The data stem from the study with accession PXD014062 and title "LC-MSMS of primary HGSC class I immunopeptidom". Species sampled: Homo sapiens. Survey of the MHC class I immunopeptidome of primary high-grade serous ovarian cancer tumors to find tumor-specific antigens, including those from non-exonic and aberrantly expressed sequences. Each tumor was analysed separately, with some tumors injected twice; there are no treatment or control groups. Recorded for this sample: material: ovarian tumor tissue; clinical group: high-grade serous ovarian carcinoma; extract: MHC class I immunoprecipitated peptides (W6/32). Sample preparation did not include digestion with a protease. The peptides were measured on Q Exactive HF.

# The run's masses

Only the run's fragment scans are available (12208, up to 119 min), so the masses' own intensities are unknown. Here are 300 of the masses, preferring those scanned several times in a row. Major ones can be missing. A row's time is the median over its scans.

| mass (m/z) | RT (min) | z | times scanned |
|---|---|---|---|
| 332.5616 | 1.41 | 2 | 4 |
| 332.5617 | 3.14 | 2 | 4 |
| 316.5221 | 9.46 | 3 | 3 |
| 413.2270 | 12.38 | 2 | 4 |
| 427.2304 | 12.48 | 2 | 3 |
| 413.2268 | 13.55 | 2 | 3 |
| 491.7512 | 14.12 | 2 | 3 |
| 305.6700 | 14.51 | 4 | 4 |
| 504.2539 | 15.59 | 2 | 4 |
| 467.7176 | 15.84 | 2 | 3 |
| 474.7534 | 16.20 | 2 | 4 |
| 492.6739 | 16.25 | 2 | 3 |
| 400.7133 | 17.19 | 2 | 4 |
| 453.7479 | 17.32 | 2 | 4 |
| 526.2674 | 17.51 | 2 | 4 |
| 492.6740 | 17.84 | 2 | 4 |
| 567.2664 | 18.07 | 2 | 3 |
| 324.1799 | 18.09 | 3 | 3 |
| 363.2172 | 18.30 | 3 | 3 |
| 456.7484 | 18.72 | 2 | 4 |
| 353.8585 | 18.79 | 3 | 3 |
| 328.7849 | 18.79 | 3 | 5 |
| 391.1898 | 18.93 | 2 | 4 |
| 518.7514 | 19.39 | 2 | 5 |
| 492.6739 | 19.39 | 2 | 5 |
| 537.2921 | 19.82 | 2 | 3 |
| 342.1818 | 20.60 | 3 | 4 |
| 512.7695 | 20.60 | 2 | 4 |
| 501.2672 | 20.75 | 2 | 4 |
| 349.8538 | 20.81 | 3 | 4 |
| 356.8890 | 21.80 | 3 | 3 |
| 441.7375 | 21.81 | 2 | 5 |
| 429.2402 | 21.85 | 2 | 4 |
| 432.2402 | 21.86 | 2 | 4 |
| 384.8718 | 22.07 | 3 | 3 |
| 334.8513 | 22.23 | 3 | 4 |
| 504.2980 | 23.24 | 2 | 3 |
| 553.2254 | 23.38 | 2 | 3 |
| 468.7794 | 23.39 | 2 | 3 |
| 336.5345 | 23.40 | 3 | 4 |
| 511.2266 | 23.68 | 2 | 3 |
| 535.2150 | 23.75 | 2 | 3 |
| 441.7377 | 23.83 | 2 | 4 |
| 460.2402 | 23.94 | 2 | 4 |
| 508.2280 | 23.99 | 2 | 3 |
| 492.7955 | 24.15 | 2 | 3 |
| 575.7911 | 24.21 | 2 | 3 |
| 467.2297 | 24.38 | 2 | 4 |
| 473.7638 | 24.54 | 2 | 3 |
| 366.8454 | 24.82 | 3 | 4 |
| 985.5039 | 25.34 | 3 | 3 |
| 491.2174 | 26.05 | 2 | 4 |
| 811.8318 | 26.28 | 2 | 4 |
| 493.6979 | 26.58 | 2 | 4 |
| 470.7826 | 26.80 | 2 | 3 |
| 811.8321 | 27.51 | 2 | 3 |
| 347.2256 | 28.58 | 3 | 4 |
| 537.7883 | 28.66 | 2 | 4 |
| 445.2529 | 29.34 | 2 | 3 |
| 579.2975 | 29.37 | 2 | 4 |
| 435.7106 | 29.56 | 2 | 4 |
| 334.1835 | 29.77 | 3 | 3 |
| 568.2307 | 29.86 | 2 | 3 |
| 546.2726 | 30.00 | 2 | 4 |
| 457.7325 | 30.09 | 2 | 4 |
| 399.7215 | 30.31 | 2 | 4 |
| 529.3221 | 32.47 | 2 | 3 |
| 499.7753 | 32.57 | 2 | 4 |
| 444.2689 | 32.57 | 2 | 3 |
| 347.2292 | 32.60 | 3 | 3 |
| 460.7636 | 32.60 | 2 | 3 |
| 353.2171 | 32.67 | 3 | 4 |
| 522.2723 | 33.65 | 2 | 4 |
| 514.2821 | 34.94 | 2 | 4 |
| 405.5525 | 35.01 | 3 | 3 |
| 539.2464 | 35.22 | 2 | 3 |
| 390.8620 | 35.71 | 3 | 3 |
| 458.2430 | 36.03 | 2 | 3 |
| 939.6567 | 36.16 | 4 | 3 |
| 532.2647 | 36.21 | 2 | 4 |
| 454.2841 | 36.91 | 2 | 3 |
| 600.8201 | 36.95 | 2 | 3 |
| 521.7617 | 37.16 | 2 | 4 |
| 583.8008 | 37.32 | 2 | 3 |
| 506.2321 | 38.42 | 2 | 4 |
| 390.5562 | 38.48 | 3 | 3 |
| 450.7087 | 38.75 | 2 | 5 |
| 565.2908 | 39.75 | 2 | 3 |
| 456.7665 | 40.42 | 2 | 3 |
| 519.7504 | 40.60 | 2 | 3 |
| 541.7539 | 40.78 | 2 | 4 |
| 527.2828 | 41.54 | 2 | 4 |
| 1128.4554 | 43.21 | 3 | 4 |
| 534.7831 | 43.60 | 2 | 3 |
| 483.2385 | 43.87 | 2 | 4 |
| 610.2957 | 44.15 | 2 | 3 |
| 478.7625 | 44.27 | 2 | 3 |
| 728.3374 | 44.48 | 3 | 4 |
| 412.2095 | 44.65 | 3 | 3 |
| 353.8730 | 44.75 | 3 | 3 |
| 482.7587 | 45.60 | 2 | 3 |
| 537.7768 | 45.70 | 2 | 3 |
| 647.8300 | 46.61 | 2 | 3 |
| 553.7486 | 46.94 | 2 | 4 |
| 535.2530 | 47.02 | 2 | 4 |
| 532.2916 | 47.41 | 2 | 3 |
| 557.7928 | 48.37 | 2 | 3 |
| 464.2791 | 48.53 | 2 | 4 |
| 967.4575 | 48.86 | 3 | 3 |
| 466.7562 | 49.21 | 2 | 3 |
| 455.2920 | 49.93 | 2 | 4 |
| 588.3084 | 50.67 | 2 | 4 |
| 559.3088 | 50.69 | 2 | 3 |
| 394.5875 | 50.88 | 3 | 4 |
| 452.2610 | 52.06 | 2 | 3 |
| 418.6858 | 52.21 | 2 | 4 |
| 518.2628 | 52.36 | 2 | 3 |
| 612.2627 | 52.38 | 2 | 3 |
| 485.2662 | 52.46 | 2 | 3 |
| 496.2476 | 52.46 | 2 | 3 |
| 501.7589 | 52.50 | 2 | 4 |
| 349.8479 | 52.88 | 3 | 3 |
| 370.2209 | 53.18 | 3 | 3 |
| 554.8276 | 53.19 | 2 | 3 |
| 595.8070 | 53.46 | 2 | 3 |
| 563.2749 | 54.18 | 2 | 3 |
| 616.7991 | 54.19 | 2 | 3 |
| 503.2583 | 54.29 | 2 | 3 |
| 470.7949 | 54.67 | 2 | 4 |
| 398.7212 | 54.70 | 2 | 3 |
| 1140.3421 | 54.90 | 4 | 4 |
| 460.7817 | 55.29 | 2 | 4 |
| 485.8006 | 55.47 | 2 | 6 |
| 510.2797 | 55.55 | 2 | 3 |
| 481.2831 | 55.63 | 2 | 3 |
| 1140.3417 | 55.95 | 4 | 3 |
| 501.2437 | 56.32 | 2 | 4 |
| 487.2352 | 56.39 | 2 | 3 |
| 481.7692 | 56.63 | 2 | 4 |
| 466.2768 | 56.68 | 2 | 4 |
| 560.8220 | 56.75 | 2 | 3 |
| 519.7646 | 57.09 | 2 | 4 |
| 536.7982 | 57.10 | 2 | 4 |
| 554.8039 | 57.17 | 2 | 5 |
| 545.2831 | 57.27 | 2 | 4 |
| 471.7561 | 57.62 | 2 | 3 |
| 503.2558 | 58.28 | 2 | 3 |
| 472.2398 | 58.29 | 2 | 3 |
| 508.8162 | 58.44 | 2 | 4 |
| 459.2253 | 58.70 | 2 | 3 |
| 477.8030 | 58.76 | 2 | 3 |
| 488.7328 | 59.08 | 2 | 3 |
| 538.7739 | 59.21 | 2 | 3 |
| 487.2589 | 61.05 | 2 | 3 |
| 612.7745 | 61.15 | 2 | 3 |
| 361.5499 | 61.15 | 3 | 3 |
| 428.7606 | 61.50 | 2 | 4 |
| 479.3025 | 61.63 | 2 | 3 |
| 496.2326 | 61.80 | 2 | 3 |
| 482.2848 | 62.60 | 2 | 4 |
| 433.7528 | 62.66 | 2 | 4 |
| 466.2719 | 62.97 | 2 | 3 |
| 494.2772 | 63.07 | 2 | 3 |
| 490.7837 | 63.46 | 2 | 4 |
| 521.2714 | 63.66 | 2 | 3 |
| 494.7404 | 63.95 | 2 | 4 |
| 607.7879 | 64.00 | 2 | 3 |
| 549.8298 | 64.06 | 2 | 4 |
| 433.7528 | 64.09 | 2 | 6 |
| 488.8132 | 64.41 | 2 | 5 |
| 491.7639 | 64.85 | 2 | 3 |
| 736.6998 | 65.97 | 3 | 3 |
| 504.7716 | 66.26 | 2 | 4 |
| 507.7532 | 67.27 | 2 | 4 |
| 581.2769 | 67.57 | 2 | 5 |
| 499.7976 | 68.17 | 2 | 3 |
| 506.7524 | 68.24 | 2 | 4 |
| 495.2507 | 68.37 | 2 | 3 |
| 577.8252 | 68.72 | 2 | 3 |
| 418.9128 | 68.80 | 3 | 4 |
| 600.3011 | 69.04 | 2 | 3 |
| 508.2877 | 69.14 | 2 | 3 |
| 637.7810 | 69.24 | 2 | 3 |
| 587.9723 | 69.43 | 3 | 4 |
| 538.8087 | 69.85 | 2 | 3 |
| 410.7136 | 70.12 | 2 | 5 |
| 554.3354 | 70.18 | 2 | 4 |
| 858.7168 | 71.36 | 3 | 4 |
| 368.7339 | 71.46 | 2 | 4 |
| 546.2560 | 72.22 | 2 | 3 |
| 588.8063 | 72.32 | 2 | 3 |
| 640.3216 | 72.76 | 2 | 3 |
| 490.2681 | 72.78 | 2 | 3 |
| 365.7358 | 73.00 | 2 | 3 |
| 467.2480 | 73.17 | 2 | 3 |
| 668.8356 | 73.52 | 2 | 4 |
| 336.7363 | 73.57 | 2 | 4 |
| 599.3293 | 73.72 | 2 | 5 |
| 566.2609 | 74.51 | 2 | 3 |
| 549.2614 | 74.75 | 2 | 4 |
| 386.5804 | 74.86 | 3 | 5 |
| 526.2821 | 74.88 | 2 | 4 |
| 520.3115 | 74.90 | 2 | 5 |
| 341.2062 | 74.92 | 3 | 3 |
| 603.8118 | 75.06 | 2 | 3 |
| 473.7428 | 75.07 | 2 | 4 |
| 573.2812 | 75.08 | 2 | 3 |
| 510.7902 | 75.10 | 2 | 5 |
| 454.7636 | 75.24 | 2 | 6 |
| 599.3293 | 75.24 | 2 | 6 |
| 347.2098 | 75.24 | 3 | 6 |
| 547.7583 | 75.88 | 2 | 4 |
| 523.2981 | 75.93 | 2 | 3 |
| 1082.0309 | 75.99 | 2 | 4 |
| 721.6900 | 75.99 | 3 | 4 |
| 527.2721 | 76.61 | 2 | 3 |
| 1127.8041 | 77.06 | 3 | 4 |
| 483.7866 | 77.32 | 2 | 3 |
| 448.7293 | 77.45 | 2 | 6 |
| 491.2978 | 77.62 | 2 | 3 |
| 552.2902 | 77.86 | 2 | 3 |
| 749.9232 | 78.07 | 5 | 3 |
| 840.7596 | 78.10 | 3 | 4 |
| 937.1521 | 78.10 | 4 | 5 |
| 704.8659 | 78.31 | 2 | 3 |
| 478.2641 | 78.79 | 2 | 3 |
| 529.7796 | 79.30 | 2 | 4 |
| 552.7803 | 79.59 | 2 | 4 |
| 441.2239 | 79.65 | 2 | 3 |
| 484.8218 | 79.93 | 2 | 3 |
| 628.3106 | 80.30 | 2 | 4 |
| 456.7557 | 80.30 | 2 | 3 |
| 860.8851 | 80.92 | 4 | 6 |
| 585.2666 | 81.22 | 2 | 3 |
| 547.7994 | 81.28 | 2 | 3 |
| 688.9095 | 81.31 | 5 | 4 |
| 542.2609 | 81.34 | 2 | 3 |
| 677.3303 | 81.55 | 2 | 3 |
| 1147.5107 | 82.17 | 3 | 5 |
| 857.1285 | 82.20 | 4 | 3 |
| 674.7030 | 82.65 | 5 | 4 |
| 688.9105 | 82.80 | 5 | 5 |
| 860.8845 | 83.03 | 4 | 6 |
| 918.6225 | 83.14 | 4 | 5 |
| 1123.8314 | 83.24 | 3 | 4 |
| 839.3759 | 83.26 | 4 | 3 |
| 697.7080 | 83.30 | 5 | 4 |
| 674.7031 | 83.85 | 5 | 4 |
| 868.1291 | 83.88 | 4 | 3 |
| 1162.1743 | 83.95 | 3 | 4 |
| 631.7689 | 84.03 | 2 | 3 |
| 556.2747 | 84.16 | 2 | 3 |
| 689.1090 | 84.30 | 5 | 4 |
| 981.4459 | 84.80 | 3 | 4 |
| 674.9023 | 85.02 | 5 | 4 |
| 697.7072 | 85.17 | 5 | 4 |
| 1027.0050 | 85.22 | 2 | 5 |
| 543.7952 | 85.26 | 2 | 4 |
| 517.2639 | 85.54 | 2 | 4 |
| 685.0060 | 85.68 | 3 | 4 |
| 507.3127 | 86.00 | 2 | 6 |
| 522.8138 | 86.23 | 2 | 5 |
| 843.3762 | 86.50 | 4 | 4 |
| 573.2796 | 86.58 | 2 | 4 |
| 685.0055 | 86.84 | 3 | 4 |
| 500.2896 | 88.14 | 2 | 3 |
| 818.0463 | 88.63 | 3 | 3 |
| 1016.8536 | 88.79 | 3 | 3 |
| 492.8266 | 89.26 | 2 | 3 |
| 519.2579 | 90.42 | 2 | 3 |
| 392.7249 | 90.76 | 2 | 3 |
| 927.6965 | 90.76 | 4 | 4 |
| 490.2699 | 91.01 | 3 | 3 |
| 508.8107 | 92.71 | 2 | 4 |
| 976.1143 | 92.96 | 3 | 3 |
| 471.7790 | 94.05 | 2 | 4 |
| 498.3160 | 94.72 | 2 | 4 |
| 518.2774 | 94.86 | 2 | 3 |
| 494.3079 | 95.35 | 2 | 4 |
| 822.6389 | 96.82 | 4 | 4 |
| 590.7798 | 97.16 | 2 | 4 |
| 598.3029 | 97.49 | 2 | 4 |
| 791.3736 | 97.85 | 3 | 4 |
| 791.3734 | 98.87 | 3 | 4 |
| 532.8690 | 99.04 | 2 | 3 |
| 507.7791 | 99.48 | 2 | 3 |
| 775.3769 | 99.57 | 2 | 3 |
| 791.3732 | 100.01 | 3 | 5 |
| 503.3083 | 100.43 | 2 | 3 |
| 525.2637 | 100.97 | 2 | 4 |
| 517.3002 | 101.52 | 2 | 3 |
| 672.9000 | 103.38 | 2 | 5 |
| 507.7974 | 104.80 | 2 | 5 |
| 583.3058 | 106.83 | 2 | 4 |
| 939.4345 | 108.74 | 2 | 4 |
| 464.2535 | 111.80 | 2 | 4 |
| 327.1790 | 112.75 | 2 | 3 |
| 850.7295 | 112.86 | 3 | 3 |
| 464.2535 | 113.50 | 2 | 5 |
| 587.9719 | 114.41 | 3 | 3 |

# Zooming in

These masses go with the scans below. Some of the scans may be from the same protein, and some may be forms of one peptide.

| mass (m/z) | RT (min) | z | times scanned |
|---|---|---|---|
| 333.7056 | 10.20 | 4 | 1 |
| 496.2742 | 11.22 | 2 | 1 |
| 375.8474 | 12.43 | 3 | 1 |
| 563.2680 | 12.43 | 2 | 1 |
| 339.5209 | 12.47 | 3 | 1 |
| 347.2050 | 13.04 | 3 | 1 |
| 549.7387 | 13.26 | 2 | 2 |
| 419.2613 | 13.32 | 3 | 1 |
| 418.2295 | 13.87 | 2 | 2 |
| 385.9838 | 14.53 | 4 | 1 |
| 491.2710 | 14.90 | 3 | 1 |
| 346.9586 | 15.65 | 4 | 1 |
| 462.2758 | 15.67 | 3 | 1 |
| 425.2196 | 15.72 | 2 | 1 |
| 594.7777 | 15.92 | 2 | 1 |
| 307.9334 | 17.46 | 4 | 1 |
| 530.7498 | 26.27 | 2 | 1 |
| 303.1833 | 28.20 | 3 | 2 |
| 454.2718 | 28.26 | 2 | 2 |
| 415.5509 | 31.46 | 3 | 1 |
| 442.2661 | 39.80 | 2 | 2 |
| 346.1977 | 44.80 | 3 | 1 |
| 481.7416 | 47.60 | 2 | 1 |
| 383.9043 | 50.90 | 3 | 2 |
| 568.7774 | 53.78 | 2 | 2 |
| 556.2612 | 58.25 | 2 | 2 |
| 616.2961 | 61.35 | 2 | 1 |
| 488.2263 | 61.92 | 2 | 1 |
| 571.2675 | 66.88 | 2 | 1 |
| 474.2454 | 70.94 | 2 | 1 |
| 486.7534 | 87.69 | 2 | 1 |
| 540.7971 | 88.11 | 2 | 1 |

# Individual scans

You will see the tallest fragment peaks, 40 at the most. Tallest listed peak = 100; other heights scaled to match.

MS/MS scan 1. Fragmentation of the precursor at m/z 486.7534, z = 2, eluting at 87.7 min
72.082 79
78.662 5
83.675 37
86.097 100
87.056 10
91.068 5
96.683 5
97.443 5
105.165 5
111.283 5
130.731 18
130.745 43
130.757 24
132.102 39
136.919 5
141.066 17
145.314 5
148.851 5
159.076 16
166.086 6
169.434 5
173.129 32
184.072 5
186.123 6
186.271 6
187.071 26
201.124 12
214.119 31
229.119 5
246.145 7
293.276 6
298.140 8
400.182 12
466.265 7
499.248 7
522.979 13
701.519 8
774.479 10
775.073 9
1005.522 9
Fragment assignments: {"72.082": "immonium V", "86.097": "immonium L/I", "87.056": "immonium N", "132.102": "y1", "159.076": "a2", "186.123": "internal VN-CO", "187.071": "b2", "214.119": "internal VN", "229.119": "y2-NH3", "246.145": "y2", "400.182": "b4", "499.248": "b5"}
Sequence: GEVNVLDNL (99%)
Source protein: E3 ubiquitin-protein ligase TRIM22 (TRIM22, Q8IYM9)

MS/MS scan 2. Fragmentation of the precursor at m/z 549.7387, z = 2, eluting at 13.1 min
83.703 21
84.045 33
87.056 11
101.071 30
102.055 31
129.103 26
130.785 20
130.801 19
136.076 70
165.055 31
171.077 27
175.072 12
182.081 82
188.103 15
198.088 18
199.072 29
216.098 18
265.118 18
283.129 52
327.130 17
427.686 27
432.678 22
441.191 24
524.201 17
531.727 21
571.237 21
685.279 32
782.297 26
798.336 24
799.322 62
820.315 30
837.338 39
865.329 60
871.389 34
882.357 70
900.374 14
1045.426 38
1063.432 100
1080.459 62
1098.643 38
Fragment assignments: {"84.045": "immonium E-H2O", "87.056": "immonium N", "101.071": "a1", "102.055": "immonium E", "136.076": "immonium Y", "182.081": "y1", "188.103": "a2", "198.088": "b2-H2O", "199.072": "b2-NH3", "216.098": "b2", "265.118": "y2-H2O", "283.129": "y2", "327.130": "b3-H2O", "571.237": "b5-NH3", "685.279": "b6-NH3", "798.336": "b7-H2O", "799.322": "b7-NH3", "900.374": "b8-NH3"}
Sequence: QSEKDNNTY (90%)
Source protein: Immunoglobulin superfamily member 6 (IGSF6, O95976)

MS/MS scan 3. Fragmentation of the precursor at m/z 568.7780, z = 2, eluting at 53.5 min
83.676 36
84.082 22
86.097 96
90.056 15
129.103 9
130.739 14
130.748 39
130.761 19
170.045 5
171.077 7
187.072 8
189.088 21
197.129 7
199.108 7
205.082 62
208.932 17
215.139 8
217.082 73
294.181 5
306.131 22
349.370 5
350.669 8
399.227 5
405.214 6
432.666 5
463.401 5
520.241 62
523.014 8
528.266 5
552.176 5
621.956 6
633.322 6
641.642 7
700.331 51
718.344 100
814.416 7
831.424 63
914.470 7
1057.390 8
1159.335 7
Fragment assignments: {"84.082": "immonium K-NH3", "86.097": "immonium L/I", "90.056": "y1", "187.072": "y2-H2O", "189.088": "internal TD-CO", "197.129": "internal TI-H2O", "199.108": "internal PT", "205.082": "y2", "215.139": "internal TI", "217.082": "internal TD", "306.131": "y3", "350.669": "b6-H2O^2+", "405.214": "b3", "520.241": "b4", "528.266": "internal PTITD", "700.331": "b6-H2O", "718.344": "b6", "831.424": "b7", "914.470": "b8-H2O"}
Sequence: KEFDPTITDA (99%)
Source protein: Caldesmon (CALD1, Q05682)

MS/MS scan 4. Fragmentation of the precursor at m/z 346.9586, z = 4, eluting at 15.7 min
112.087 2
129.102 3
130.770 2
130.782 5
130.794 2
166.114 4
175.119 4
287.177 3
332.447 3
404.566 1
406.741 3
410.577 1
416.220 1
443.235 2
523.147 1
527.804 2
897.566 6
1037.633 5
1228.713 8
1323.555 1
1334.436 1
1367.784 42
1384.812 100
Fragment assignments: {"112.087": "immonium R-NH3", "166.114": "y2^2+", "175.119": "y1", "287.177": "y4^2+", "406.741": "b6^2+", "416.220": "y6^2+", "443.235": "y3-NH3", "527.804": "b8^2+", "1384.812": "precursor"}
Sequence: KRRLEELERR (65%); or RRLKEEIERR (25%)
The evidence is split between these peptides.

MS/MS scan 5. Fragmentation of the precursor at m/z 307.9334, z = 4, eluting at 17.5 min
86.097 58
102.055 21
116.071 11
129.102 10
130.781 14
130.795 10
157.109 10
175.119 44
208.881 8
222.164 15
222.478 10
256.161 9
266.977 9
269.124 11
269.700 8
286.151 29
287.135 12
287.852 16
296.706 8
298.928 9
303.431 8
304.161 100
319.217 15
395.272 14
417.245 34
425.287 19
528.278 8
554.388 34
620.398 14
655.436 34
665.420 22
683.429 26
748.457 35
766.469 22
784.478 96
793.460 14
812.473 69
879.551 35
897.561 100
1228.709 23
Fragment assignments: {"86.097": "immonium L/I", "102.055": "immonium E", "157.109": "b2^2+", "175.119": "y1", "286.151": "y2-H2O", "287.135": "y2-NH3", "303.431": "precursor-H2O^4+", "304.161": "y2", "417.245": "y3", "528.278": "y4-H2O", "554.388": "b4", "655.436": "a5", "665.420": "b5-H2O", "683.429": "b5", "784.478": "a6", "812.473": "b6", "1228.709": "precursor"}
Sequence: RRLKEEIER (70%); or KRRLEELER (30%)
The evidence is split between these peptides.
Source protein: Caldesmon (CALD1, Q05682), if the peptide is right

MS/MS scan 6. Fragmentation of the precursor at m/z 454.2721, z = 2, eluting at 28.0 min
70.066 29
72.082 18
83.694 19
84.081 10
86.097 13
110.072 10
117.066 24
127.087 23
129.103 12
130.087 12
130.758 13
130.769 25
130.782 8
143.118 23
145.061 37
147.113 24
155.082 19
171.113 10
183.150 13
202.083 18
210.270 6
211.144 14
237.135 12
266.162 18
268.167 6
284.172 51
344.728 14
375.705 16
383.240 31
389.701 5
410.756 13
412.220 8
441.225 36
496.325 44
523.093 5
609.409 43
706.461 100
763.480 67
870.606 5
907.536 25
Fragment assignments: {"70.066": "immonium P", "72.082": "immonium V", "84.081": "immonium K-NH3", "86.097": "immonium L/I", "110.072": "immonium H", "117.066": "a2", "127.087": "internal GP-CO", "129.103": "y1-H2O", "130.087": "y1-NH3", "145.061": "b2", "147.113": "y1", "155.082": "internal GP", "183.150": "internal PL-CO", "202.083": "b3", "211.144": "internal PL", "237.135": "internal VH", "266.162": "y2-H2O", "268.167": "internal GPL", "284.172": "y2", "383.240": "y3", "410.756": "y8^2+", "412.220": "b5", "496.325": "y4", "609.409": "y5", "706.461": "y6", "763.480": "y7", "907.536": "precursor"}
Sequence: SGGPLIVHK (99%)
Source protein: Complement factor B (CFB, P00751)

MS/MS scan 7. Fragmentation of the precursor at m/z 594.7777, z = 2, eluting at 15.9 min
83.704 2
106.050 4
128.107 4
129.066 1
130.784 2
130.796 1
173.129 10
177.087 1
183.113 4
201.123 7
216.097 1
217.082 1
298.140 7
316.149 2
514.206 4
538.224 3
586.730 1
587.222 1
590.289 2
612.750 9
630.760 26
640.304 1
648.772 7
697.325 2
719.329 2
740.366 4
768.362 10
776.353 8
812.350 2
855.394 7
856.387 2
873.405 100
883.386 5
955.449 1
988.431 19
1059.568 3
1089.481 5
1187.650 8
Fragment assignments: {"106.050": "y1", "129.066": "internal AG", "173.129": "a2", "177.087": "y2", "183.113": "b2-H2O", "201.123": "b2", "216.097": "y3-H2O", "217.082": "internal TD", "298.140": "b3-H2O", "316.149": "b3", "590.289": "y6", "640.304": "internal PGEREA", "719.329": "y7", "776.353": "y8", "855.394": "y9-H2O", "856.387": "y9-NH3", "873.405": "y9", "955.449": "b9", "988.431": "y10", "1089.481": "y11"}
Sequence: VTDPGEREAGAS (99%)
Source protein: Piezo-type mechanosensitive ion channel component 1 (PIEZO1, Q92508)

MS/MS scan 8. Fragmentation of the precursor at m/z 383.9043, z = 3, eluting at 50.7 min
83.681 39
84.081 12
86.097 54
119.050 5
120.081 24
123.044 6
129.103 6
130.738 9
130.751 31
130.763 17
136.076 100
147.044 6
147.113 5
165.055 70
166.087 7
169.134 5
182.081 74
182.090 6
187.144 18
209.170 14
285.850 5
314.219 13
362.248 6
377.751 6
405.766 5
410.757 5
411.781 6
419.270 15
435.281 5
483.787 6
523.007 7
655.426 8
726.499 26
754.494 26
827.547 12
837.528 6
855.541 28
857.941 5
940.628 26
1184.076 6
Fragment assignments: {"84.081": "immonium K-NH3", "86.097": "immonium L/I", "136.076": "immonium Y", "182.081": "y1", "377.751": "b6^2+", "419.270": "b7-H2O^2+", "655.426": "b5", "726.499": "a6", "754.494": "b6", "827.547": "a7", "837.528": "b7-H2O", "855.541": "b7"}
Sequence: KRKELVTLY (99%)
Source protein: Pleckstrin homology domain-containing family O member 2 (PLEKHO2, Q8TD55)

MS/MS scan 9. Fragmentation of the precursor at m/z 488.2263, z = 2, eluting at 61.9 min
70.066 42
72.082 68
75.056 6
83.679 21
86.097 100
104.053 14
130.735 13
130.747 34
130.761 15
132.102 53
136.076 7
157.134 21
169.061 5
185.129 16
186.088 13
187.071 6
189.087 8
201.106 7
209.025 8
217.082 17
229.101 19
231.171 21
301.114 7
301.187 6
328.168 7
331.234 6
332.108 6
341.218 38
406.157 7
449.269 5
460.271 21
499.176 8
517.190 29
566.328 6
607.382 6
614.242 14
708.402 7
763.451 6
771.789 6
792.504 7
Fragment assignments: {"70.066": "immonium P", "72.082": "immonium V", "86.097": "immonium L/I", "104.053": "immonium M", "132.102": "y1", "186.088": "internal GQ", "189.087": "a2", "201.106": "internal PM-CO", "217.082": "b2", "229.101": "internal PM", "231.171": "y2", "301.114": "internal DGQ", "328.168": "internal PMV", "332.108": "b3", "499.176": "b5-H2O", "517.190": "b5", "614.242": "b6"}
Sequence: SEDGQPMVL (99%)
Source protein: Lysine-specific demethylase 3B (KDM3B, Q7LBC6)

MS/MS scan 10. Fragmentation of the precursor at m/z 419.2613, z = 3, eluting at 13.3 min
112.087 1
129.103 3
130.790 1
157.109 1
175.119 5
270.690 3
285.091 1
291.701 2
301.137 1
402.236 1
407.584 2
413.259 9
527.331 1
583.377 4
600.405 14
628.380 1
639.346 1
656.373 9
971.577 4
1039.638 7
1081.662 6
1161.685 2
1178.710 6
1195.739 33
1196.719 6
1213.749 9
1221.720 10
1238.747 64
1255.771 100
Fragment assignments: {"112.087": "immonium R-NH3", "157.109": "y1-H2O", "175.119": "y1", "413.259": "precursor-H2O^3+", "527.331": "b4", "583.377": "y4-NH3", "600.405": "y4", "628.380": "a5", "639.346": "b5-NH3", "656.373": "b5", "971.577": "y7", "1081.662": "b8", "1255.771": "precursor"}
Sequence: KRLEELRRR (99%)
Source protein: Caldesmon (CALD1, Q05682)

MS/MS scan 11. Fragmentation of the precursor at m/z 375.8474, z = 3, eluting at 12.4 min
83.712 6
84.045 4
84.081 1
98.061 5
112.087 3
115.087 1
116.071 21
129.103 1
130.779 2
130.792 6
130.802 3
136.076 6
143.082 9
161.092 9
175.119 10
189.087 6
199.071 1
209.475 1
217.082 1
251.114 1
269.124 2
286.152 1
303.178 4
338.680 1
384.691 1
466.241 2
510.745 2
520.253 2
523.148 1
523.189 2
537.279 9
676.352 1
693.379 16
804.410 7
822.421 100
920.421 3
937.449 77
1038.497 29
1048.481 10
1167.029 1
Fragment assignments: {"84.045": "immonium E-H2O", "112.087": "immonium R-NH3", "136.076": "immonium Y", "161.092": "a2", "175.119": "y1", "189.087": "b2", "199.071": "internal TD-H2O", "217.082": "internal TD", "286.152": "y2-NH3", "303.178": "y2", "338.680": "y5-NH3^2+", "466.241": "y3", "510.745": "y8-H2O^2+", "520.253": "y4-NH3", "537.279": "y4", "676.352": "y5-NH3", "693.379": "y5", "804.410": "y6-H2O", "822.421": "y6", "920.421": "y7-NH3", "937.449": "y7", "1038.497": "y8"}
Sequence: STDERAYQR (99%)
Source protein: Protein transport protein Sec24D (SEC24D, O94855)

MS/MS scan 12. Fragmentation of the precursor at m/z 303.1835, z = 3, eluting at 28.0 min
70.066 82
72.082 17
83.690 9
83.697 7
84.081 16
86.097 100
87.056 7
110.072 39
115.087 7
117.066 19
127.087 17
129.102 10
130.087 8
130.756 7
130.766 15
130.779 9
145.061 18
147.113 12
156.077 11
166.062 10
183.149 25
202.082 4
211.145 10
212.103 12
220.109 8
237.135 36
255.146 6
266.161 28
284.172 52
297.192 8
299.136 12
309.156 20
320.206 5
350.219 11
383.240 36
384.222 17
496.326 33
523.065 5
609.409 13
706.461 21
Same neutral mass as scan 6, at another charge and at about the same time. The peaks in common include scan 6's b2, b3, y1, y2, y3, y4, y5 and y6.
Fragment assignments: {"70.066": "immonium P", "72.082": "immonium V", "84.081": "immonium K-NH3", "86.097": "immonium L/I", "110.072": "immonium H", "117.066": "a2", "129.102": "y1-H2O", "130.087": "y1-NH3", "145.061": "b2", "147.113": "y1", "183.149": "internal PL-CO", "202.082": "b3", "211.145": "internal PL", "212.103": "internal GGP", "237.135": "internal VH", "266.161": "y2-H2O", "284.172": "y2", "299.136": "b4", "350.219": "internal IVH", "383.240": "y3", "496.326": "y4", "609.409": "y5", "706.461": "y6"}
Sequence: SGGPLIVHK (99%)
Source protein: Complement factor B (CFB, P00751)

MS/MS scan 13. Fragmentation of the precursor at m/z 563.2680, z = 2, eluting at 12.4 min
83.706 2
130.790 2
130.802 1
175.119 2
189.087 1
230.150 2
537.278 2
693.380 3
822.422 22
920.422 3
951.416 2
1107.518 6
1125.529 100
Same neutral mass as scan 11, in a different charge state and at about the same time. The peaks in common include that scan's b2, y1, y4, y5 and y6.
Fragment assignments: {"175.119": "y1", "189.087": "b2", "537.278": "y4", "693.380": "y5", "822.422": "y6", "920.422": "y7-NH3", "951.416": "b8", "1125.529": "precursor"}
Sequence: STDERAYQR (99%)
Source protein: Protein transport protein Sec24D (SEC24D, O94855)

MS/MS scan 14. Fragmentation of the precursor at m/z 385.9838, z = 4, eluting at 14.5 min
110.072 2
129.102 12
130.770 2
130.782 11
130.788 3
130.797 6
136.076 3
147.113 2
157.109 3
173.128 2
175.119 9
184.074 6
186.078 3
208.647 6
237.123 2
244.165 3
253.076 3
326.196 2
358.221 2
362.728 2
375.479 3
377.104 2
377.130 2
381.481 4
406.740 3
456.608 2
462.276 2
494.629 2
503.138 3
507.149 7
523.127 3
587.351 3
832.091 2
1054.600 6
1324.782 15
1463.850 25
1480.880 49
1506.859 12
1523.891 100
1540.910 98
Fragment assignments: {"157.109": "b2^2+", "175.119": "y1", "244.165": "y3^2+", "381.481": "precursor-H2O^4+", "406.740": "b6^2+", "462.276": "y10^3+", "1054.600": "b8", "1540.910": "precursor"}
Sequence: RRLKEEIERRR (75%); or none of these (25%)
Source protein: Caldesmon (CALD1, Q05682), if the peptide is right

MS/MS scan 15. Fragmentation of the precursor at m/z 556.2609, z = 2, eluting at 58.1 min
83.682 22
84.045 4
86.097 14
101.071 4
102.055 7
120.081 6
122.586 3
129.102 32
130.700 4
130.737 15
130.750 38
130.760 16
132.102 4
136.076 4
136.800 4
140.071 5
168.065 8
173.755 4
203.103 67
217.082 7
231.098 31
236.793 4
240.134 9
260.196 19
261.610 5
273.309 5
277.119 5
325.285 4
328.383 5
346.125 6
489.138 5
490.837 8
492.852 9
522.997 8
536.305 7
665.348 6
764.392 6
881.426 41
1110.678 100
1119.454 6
Fragment assignments: {"84.045": "immonium E-H2O", "86.097": "immonium L/I", "102.055": "immonium E", "120.081": "immonium F", "132.102": "y1", "203.103": "a2", "231.098": "b2", "260.196": "y2", "346.125": "internal ESE", "536.305": "y4", "665.348": "y5", "881.426": "y7"}
Sequence: TESEEFEKL (99%)
Source protein: Caldesmon (CALD1, Q05682)

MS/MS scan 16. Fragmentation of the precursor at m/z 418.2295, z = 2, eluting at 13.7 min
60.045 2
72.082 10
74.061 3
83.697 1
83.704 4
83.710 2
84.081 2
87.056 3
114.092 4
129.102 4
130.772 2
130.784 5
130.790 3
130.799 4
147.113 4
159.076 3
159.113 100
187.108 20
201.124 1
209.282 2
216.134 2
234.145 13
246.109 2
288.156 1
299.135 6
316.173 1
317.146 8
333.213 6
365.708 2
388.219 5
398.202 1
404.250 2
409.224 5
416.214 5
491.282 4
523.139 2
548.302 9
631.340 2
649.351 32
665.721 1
Fragment assignments: {"60.045": "a1", "72.082": "immonium V", "74.061": "immonium T", "84.081": "immonium K-NH3", "129.102": "y1-H2O", "147.113": "y1", "159.076": "internal TG", "159.113": "a2", "187.108": "b2", "201.124": "internal VT", "216.134": "y2-H2O", "234.145": "y2", "246.109": "internal TGS", "288.156": "b3", "316.173": "y7-H2O^2+", "317.146": "internal TGSA", "333.213": "y3", "365.708": "y8-H2O^2+", "404.250": "y4", "409.224": "precursor-H2O^2+", "491.282": "y5", "548.302": "y6", "631.340": "y7-H2O", "649.351": "y7"}
Sequence: SVTGSAVSK (99%)
Source protein: Phosphatidylinositol-binding clathrin assembly protein (PICALM, Q13492)

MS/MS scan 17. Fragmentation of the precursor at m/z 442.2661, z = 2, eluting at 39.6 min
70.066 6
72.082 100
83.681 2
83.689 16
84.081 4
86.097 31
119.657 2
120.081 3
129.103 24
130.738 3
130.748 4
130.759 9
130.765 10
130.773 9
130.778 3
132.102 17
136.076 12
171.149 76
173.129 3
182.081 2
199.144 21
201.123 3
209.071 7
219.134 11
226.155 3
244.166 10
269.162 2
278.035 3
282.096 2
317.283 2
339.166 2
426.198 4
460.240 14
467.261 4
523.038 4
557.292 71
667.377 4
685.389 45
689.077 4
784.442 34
Fragment assignments: {"70.066": "immonium P", "72.082": "immonium V", "84.081": "immonium K-NH3", "86.097": "immonium L/I", "132.102": "y1", "171.149": "a2", "199.144": "b2", "201.123": "y2-H2O", "219.134": "y2", "226.155": "internal KP", "339.166": "internal PPGS", "426.198": "internal PPGSS", "460.240": "y5", "557.292": "y6", "667.377": "y7-H2O", "685.389": "y7"}
Sequence: VVKPPGSSL (99%)
Source protein: Ubiquitin carboxyl-terminal hydrolase BAP1 (BAP1, Q92560)

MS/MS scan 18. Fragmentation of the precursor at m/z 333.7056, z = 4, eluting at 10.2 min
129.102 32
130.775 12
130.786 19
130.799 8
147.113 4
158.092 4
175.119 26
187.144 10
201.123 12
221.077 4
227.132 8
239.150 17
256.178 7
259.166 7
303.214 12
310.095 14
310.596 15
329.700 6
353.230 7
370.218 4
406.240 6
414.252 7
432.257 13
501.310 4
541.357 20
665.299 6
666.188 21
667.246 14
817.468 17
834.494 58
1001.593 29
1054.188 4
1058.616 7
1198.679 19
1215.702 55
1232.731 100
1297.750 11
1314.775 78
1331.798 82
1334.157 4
Fragment assignments: {"158.092": "y1-NH3", "175.119": "y1", "239.150": "b2-NH3", "256.178": "b2", "303.214": "y2", "353.230": "y5^2+", "370.218": "b3", "817.468": "y6-NH3", "834.494": "y6", "1058.616": "y8-H2O", "1215.702": "y9-NH3", "1232.731": "y9", "1331.798": "precursor"}
Sequence: VRNKERFVKR (99%)
Source protein: KRR1 small subunit processome component homolog (KRR1, Q13601)

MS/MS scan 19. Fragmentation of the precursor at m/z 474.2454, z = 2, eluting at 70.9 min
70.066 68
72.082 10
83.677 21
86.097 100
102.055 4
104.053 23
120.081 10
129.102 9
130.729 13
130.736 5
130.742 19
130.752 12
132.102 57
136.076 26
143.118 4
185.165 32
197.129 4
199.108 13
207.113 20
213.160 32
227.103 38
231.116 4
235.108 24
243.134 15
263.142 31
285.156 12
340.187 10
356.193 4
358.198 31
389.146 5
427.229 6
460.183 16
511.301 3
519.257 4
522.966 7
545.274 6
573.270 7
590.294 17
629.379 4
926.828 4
Fragment assignments: {"70.066": "immonium P", "86.097": "immonium L/I", "102.055": "immonium E", "132.102": "y1", "136.076": "immonium Y", "199.108": "internal PE-CO", "207.113": "a2", "227.103": "internal PE", "235.108": "b2", "243.134": "y2-H2O", "285.156": "internal IGN", "340.187": "y3-H2O", "356.193": "internal AIGN", "358.198": "y3", "519.257": "b5", "573.270": "b6-NH3", "590.294": "b6"}
Sequence: YAIGNAPEL (75%); or none of these (25%)
Source protein: Ubiquitin carboxyl-terminal hydrolase BAP1 (BAP1, Q92560), if the peptide is right

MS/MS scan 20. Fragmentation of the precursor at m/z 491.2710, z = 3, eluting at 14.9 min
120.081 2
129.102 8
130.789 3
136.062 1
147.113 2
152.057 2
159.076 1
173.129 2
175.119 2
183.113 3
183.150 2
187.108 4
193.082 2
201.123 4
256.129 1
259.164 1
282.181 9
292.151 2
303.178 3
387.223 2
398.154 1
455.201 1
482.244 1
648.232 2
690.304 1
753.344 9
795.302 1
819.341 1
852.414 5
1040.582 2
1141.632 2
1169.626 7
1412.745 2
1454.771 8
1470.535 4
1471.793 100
Fragment assignments: {"175.119": "y1", "303.178": "y2", "690.304": "y5", "819.341": "y6", "1040.582": "b8", "1141.632": "a9", "1169.626": "b9", "1471.793": "precursor"}
Sequence: RRKVLEEEEQR (90%)
Source protein: Caldesmon (CALD1, Q05682)

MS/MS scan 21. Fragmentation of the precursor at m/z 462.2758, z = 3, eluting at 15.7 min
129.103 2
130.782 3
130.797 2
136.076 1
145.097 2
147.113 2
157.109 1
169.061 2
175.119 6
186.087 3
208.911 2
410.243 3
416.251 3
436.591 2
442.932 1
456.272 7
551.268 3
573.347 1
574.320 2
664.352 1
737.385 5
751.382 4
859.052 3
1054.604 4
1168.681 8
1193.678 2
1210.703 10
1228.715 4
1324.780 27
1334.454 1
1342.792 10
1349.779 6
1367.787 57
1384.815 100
Fragment assignments: {"157.109": "b2^2+", "175.119": "y1", "410.243": "y9^3+", "456.272": "precursor-H2O^3+", "573.347": "y4", "1054.604": "b8", "1193.678": "b9-NH3", "1210.703": "b9", "1228.715": "y9", "1384.815": "precursor"}
Sequence: RRLKEEIERR (90%)
Source protein: Caldesmon (CALD1, Q05682)

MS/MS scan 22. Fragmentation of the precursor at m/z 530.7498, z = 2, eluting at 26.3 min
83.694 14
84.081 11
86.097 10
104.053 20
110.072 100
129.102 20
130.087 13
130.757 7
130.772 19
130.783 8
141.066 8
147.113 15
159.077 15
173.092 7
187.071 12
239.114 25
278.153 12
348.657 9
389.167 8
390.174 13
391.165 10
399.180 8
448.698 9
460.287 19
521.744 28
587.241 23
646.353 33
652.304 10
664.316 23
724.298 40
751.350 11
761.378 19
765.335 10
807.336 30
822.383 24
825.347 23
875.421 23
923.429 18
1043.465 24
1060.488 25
Fragment assignments: {"84.081": "immonium K-NH3", "104.053": "immonium M", "110.072": "immonium H", "129.102": "y1-H2O", "130.087": "y1-NH3", "141.066": "internal AS-H2O", "147.113": "y1", "159.077": "internal AS", "173.092": "internal TA", "239.114": "b2", "278.153": "y2", "521.744": "precursor-H2O^2+", "652.304": "b7", "664.316": "y6", "751.350": "y7", "765.335": "b8-H2O", "822.383": "y8", "923.429": "y9", "1060.488": "precursor"}
Sequence: HTASPTGMMK (99%)
Source protein: Protein transport protein Sec24D (SEC24D, O94855)

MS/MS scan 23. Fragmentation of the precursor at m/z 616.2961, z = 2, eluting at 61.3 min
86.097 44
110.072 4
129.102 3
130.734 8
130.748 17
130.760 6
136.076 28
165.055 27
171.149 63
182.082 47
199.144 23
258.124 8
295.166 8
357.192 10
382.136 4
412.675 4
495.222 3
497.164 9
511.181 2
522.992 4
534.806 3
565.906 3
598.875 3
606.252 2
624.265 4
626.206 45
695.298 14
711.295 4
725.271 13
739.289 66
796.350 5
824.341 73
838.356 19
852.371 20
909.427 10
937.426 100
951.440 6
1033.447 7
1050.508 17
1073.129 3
Fragment assignments: {"86.097": "immonium L/I", "110.072": "immonium H", "136.076": "immonium Y", "171.149": "a2", "182.082": "y1", "199.144": "b2", "295.166": "y2", "382.136": "internal EDH", "412.675": "b7^2+", "495.222": "internal DHEL", "497.164": "internal DEDH", "511.181": "internal EDHE", "695.298": "b6", "796.350": "a7", "824.341": "b7", "909.427": "a8", "937.426": "b8", "1033.447": "y8", "1050.508": "b9"}
Sequence: VVDEDHELIY (99%)
Source protein: Carbohydrate sulfotransferase 11 (CHST11, Q9NPF2)

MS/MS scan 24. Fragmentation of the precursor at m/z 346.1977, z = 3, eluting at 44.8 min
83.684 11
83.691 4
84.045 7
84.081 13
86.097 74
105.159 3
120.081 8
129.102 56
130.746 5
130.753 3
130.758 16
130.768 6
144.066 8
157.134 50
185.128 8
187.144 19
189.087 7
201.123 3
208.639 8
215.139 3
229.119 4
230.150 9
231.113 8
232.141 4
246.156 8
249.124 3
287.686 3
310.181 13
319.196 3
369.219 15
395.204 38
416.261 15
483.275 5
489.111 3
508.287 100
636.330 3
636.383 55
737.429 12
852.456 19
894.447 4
Fragment assignments: {"84.081": "immonium K-NH3", "86.097": "immonium L/I", "157.134": "a2", "185.128": "b2", "201.123": "internal LD-CO", "229.119": "internal LD", "230.150": "internal TK", "310.181": "y5-NH3^2+", "369.219": "y6^2+", "395.204": "y3", "483.275": "y8^2+", "508.287": "y4", "636.383": "y5", "737.429": "y6", "852.456": "y7"}
Sequence: ALDTKIGRY (99%)
Source protein: SWI/SNF-related matrix-associated actin-dependent regulator of chromatin subfamily A member 5 (SMARCA5, O60264)

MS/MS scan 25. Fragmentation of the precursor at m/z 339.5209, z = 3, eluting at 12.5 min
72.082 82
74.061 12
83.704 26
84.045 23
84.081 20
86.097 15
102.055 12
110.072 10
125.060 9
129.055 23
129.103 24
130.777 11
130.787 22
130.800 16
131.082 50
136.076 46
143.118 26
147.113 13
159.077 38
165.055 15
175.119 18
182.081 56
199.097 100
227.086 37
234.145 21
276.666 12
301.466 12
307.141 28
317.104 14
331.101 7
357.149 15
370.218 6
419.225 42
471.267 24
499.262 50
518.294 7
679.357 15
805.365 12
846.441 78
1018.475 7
Fragment assignments: {"72.082": "immonium V", "74.061": "y1^2+", "84.045": "immonium E-H2O", "84.081": "immonium K-NH3", "102.055": "immonium E", "129.103": "y1-H2O", "147.113": "y1", "234.145": "y2", "370.218": "b4", "419.225": "y4", "471.267": "y9-H2O^2+", "499.262": "b5", "518.294": "y5"}
Sequence: GRVGEVGQSK (99%)
Source protein: Protein mono-ADP-ribosyltransferase PARP3 (PARP3, Q9Y6F1)

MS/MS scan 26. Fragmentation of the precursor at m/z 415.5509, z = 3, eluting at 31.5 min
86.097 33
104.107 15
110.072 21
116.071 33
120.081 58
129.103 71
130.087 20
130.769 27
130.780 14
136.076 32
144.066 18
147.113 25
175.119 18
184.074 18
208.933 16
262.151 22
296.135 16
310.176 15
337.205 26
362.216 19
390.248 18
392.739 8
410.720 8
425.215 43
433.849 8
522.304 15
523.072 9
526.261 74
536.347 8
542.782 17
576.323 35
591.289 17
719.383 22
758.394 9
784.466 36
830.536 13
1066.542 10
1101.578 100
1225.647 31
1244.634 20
Fragment assignments: {"116.071": "a1", "120.081": "immonium F", "136.076": "immonium Y", "144.066": "b1", "175.119": "y1", "262.151": "y2", "410.720": "b7^2+", "425.215": "y3", "526.261": "y4", "542.782": "y9-NH3^2+", "591.289": "b5", "719.383": "b6", "1101.578": "y9", "1244.634": "precursor"}
Sequence: [+42.0106]-TSRFGKTYSR (99%)
Source protein: Wings apart-like protein homolog (WAPL, Q7Z5K2)

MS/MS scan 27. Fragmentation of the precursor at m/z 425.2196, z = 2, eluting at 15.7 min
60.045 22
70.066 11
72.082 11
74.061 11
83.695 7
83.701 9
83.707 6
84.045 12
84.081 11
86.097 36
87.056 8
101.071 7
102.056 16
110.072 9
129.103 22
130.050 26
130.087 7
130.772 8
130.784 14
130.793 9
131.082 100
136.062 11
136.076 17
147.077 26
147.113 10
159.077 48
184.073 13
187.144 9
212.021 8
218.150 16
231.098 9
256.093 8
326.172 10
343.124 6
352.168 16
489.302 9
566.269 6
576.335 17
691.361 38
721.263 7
Fragment assignments: {"60.045": "a1", "84.081": "immonium K-NH3", "86.097": "immonium L/I", "129.103": "y1-H2O", "130.087": "y1-NH3", "131.082": "a2", "147.113": "y1", "159.077": "b2", "218.150": "y2", "256.093": "b3-H2O", "343.124": "b4-H2O", "489.302": "y5", "576.335": "y6", "691.361": "y7"}
Sequence: SADSASLAK (99%)
Source protein: Lysine-specific demethylase 3B (KDM3B, Q7LBC6)

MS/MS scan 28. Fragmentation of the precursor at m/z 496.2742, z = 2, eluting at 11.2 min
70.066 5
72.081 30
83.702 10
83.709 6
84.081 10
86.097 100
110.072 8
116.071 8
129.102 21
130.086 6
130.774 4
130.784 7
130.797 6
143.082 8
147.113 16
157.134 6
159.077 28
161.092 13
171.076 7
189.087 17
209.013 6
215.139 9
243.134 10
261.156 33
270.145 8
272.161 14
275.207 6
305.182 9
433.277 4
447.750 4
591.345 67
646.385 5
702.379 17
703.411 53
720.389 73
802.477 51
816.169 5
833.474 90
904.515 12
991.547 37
Fragment assignments: {"84.081": "immonium K-NH3", "86.097": "immonium L/I", "129.102": "y1-H2O", "130.086": "y1-NH3", "147.113": "y1", "159.077": "b2", "215.139": "internal IE-CO", "243.134": "internal IE", "272.161": "b3", "305.182": "y3", "433.277": "y4", "591.345": "y6", "702.379": "y7-H2O", "720.389": "y7", "833.474": "y8", "904.515": "y9", "991.547": "precursor"}
Sequence: SAIEGTKSAK (99%)
Source protein: Caldesmon (CALD1, Q05682)

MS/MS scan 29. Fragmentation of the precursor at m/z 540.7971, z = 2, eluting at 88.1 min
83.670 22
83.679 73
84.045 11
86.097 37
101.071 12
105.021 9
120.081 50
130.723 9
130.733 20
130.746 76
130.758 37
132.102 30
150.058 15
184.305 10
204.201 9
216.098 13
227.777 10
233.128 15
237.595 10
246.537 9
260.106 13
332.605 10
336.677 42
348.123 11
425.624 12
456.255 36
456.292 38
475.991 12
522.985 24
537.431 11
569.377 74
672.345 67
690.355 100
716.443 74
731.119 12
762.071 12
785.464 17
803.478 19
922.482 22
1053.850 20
Fragment assignments: {"84.045": "immonium Q-NH3", "86.097": "immonium L/I", "101.071": "immonium Q", "120.081": "immonium F", "150.058": "y1", "260.106": "y2-H2O", "348.123": "y3-NH3", "456.292": "b4", "569.377": "b5", "716.443": "b6", "785.464": "b7-H2O", "803.478": "b7"}
Sequence: SRVLIFSQM (99%)
Source protein: SWI/SNF-related matrix-associated actin-dependent regulator of chromatin subfamily A member 5 (SMARCA5, O60264) (or a close relative)

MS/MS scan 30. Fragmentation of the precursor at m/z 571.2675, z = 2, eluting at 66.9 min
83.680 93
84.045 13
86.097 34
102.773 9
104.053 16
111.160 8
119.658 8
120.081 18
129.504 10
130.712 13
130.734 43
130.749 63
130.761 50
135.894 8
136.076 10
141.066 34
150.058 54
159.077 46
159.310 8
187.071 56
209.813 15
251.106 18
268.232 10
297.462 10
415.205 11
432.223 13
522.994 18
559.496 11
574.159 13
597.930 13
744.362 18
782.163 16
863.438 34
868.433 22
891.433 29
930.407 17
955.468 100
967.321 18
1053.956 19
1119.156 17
Fragment assignments: {"84.045": "immonium E-H2O", "86.097": "immonium L/I", "104.053": "immonium M", "120.081": "immonium F", "150.058": "y1", "159.077": "a2", "187.071": "b2", "251.106": "y2", "744.362": "b7", "863.438": "a8", "868.433": "y7", "891.433": "b8", "955.468": "y8"}
Sequence: GESSLRNFTM (90%)
Source protein: SWI/SNF-related matrix-associated actin-dependent regulator of chromatin subfamily A member 5 (SMARCA5, O60264)

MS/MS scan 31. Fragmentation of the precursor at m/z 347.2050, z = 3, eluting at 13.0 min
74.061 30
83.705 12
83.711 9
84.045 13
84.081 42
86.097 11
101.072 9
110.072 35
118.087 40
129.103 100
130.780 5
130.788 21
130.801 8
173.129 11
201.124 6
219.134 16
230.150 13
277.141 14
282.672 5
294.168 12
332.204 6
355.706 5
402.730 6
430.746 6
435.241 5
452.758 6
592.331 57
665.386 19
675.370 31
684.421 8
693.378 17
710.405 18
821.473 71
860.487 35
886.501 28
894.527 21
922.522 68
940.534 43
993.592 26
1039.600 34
Fragment assignments: {"74.061": "immonium T", "84.045": "immonium Q-NH3", "84.081": "immonium K-NH3", "86.097": "immonium L/I", "101.072": "immonium Q", "110.072": "immonium H", "118.087": "y1", "201.124": "y2-H2O", "219.134": "y2", "230.150": "internal TK", "277.141": "b2-NH3", "294.168": "b2", "402.730": "b7-NH3^2+", "452.758": "b8-H2O^2+", "592.331": "b5", "665.386": "a6", "675.370": "b6-H2O", "693.378": "b6", "821.473": "b7", "894.527": "a8", "922.522": "b8", "1039.600": "precursor"}
Sequence: HRIGQTKTV (99%)
Source protein: SWI/SNF-related matrix-associated actin-dependent regulator of chromatin subfamily A member 5 (SMARCA5, O60264)

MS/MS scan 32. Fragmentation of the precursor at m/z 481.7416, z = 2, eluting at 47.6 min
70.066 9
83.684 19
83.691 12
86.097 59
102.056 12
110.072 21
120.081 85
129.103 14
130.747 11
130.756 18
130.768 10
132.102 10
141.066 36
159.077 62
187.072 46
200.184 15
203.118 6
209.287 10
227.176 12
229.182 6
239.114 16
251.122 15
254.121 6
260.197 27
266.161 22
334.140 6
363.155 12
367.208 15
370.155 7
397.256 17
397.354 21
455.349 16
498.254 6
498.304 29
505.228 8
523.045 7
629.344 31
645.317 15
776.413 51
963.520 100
Fragment assignments: {"86.097": "immonium L/I", "102.056": "immonium E", "110.072": "immonium H", "120.081": "immonium F", "132.102": "y1", "159.077": "a2", "187.072": "b2", "239.114": "internal TH", "260.197": "y2", "266.161": "internal HK", "334.140": "b3", "367.208": "internal THK", "370.155": "internal MTH", "397.256": "y3", "498.304": "y4", "629.344": "y5", "776.413": "y6"}
Sequence: GEFMTHKL (99%)
Source protein: Caldesmon (CALD1, Q05682)

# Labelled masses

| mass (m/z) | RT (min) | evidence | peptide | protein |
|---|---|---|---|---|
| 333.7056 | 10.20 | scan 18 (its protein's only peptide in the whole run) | VRNKERFVKR | KRR1 (rests on one peptide) |
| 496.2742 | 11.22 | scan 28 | SAIEGTKSAK | CALD1 |
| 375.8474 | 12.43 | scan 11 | STDERAYQR | SEC24D |
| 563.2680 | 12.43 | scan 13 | STDERAYQR | SEC24D |
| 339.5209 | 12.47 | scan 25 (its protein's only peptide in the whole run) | GRVGEVGQSK | PARP3 (rests on one peptide) |
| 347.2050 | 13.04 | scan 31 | HRIGQTKTV | SMARCA5 |
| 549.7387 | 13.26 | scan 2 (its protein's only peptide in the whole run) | QSEKDNNTY | IGSF6 (rests on one peptide) |
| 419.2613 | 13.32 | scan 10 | KRLEELRRR | CALD1 |
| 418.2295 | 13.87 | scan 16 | SVTGSAVSK | PICALM |
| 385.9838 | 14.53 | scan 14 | RRLKEEIERRR (uncertain) | CALD1, if the peptide is right |
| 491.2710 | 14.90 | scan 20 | RRKVLEEEEQR | CALD1 |
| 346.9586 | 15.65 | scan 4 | KRRLEELERR (uncertain) | - |
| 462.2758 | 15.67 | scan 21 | RRLKEEIERR | CALD1 |
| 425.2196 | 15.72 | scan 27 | SADSASLAK | KDM3B |
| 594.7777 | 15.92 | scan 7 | VTDPGEREAGAS | PIEZO1 |
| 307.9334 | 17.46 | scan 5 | RRLKEEIER (uncertain) | CALD1, if the peptide is right |
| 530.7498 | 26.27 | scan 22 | HTASPTGMMK | SEC24D |
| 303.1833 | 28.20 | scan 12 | SGGPLIVHK | CFB |
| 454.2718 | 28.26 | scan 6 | SGGPLIVHK | CFB |
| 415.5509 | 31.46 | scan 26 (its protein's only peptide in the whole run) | [+42.0106]-TSRFGKTYSR | WAPL (rests on one peptide) |
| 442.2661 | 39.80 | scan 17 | VVKPPGSSL | BAP1 |
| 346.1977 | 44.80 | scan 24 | ALDTKIGRY | SMARCA5 |
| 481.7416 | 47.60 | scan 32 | GEFMTHKL | CALD1 |
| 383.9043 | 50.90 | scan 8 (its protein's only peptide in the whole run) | KRKELVTLY | PLEKHO2 (rests on one peptide) |
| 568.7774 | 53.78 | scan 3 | KEFDPTITDA | CALD1 |
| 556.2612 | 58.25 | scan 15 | TESEEFEKL | CALD1 |
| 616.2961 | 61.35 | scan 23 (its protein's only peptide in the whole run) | VVDEDHELIY | CHST11 (rests on one peptide) |
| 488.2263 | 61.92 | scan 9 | SEDGQPMVL | KDM3B |
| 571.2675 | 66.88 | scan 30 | GESSLRNFTM | SMARCA5 |
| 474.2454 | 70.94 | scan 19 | YAIGNAPEL (uncertain) | BAP1, if the peptide is right |
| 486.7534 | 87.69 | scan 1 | GEVNVLDNL | TRIM22 |
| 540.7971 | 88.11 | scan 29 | SRVLIFSQM | SMARCA5 (or a close relative) |

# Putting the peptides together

- Scans 3, 10, 15, 20, 21, 28 and 32: 7 peptides of Caldesmon (CALD1, Q05682). These scans cover residues 119-128, 496-503, 534-542, 546-554, 575-585, 602-611 and 684-693 of its 793 residues. Scans 5 and 14 may belong here too.
- Scans 9 and 27: 2 peptides of Lysine-specific demethylase 3B (KDM3B, Q7LBC6). These scans cover residues 680-688 and 1475-1483 of its 1761 residues.
- Scans 11, 13 and 22: 2 peptides of Protein transport protein Sec24D (SEC24D, O94855). These scans cover residues 34-43 and 862-870 of its 1032 residues.
- Scans 24, 29, 30 and 31: 4 peptides of SWI/SNF-related matrix-associated actin-dependent regulator of chromatin subfamily A member 5 (SMARCA5, O60264). These scans cover residues 500-508, 594-602, 696-705 and 920-928 of its 1052 residues. 1 of the peptides could also come from a close relative.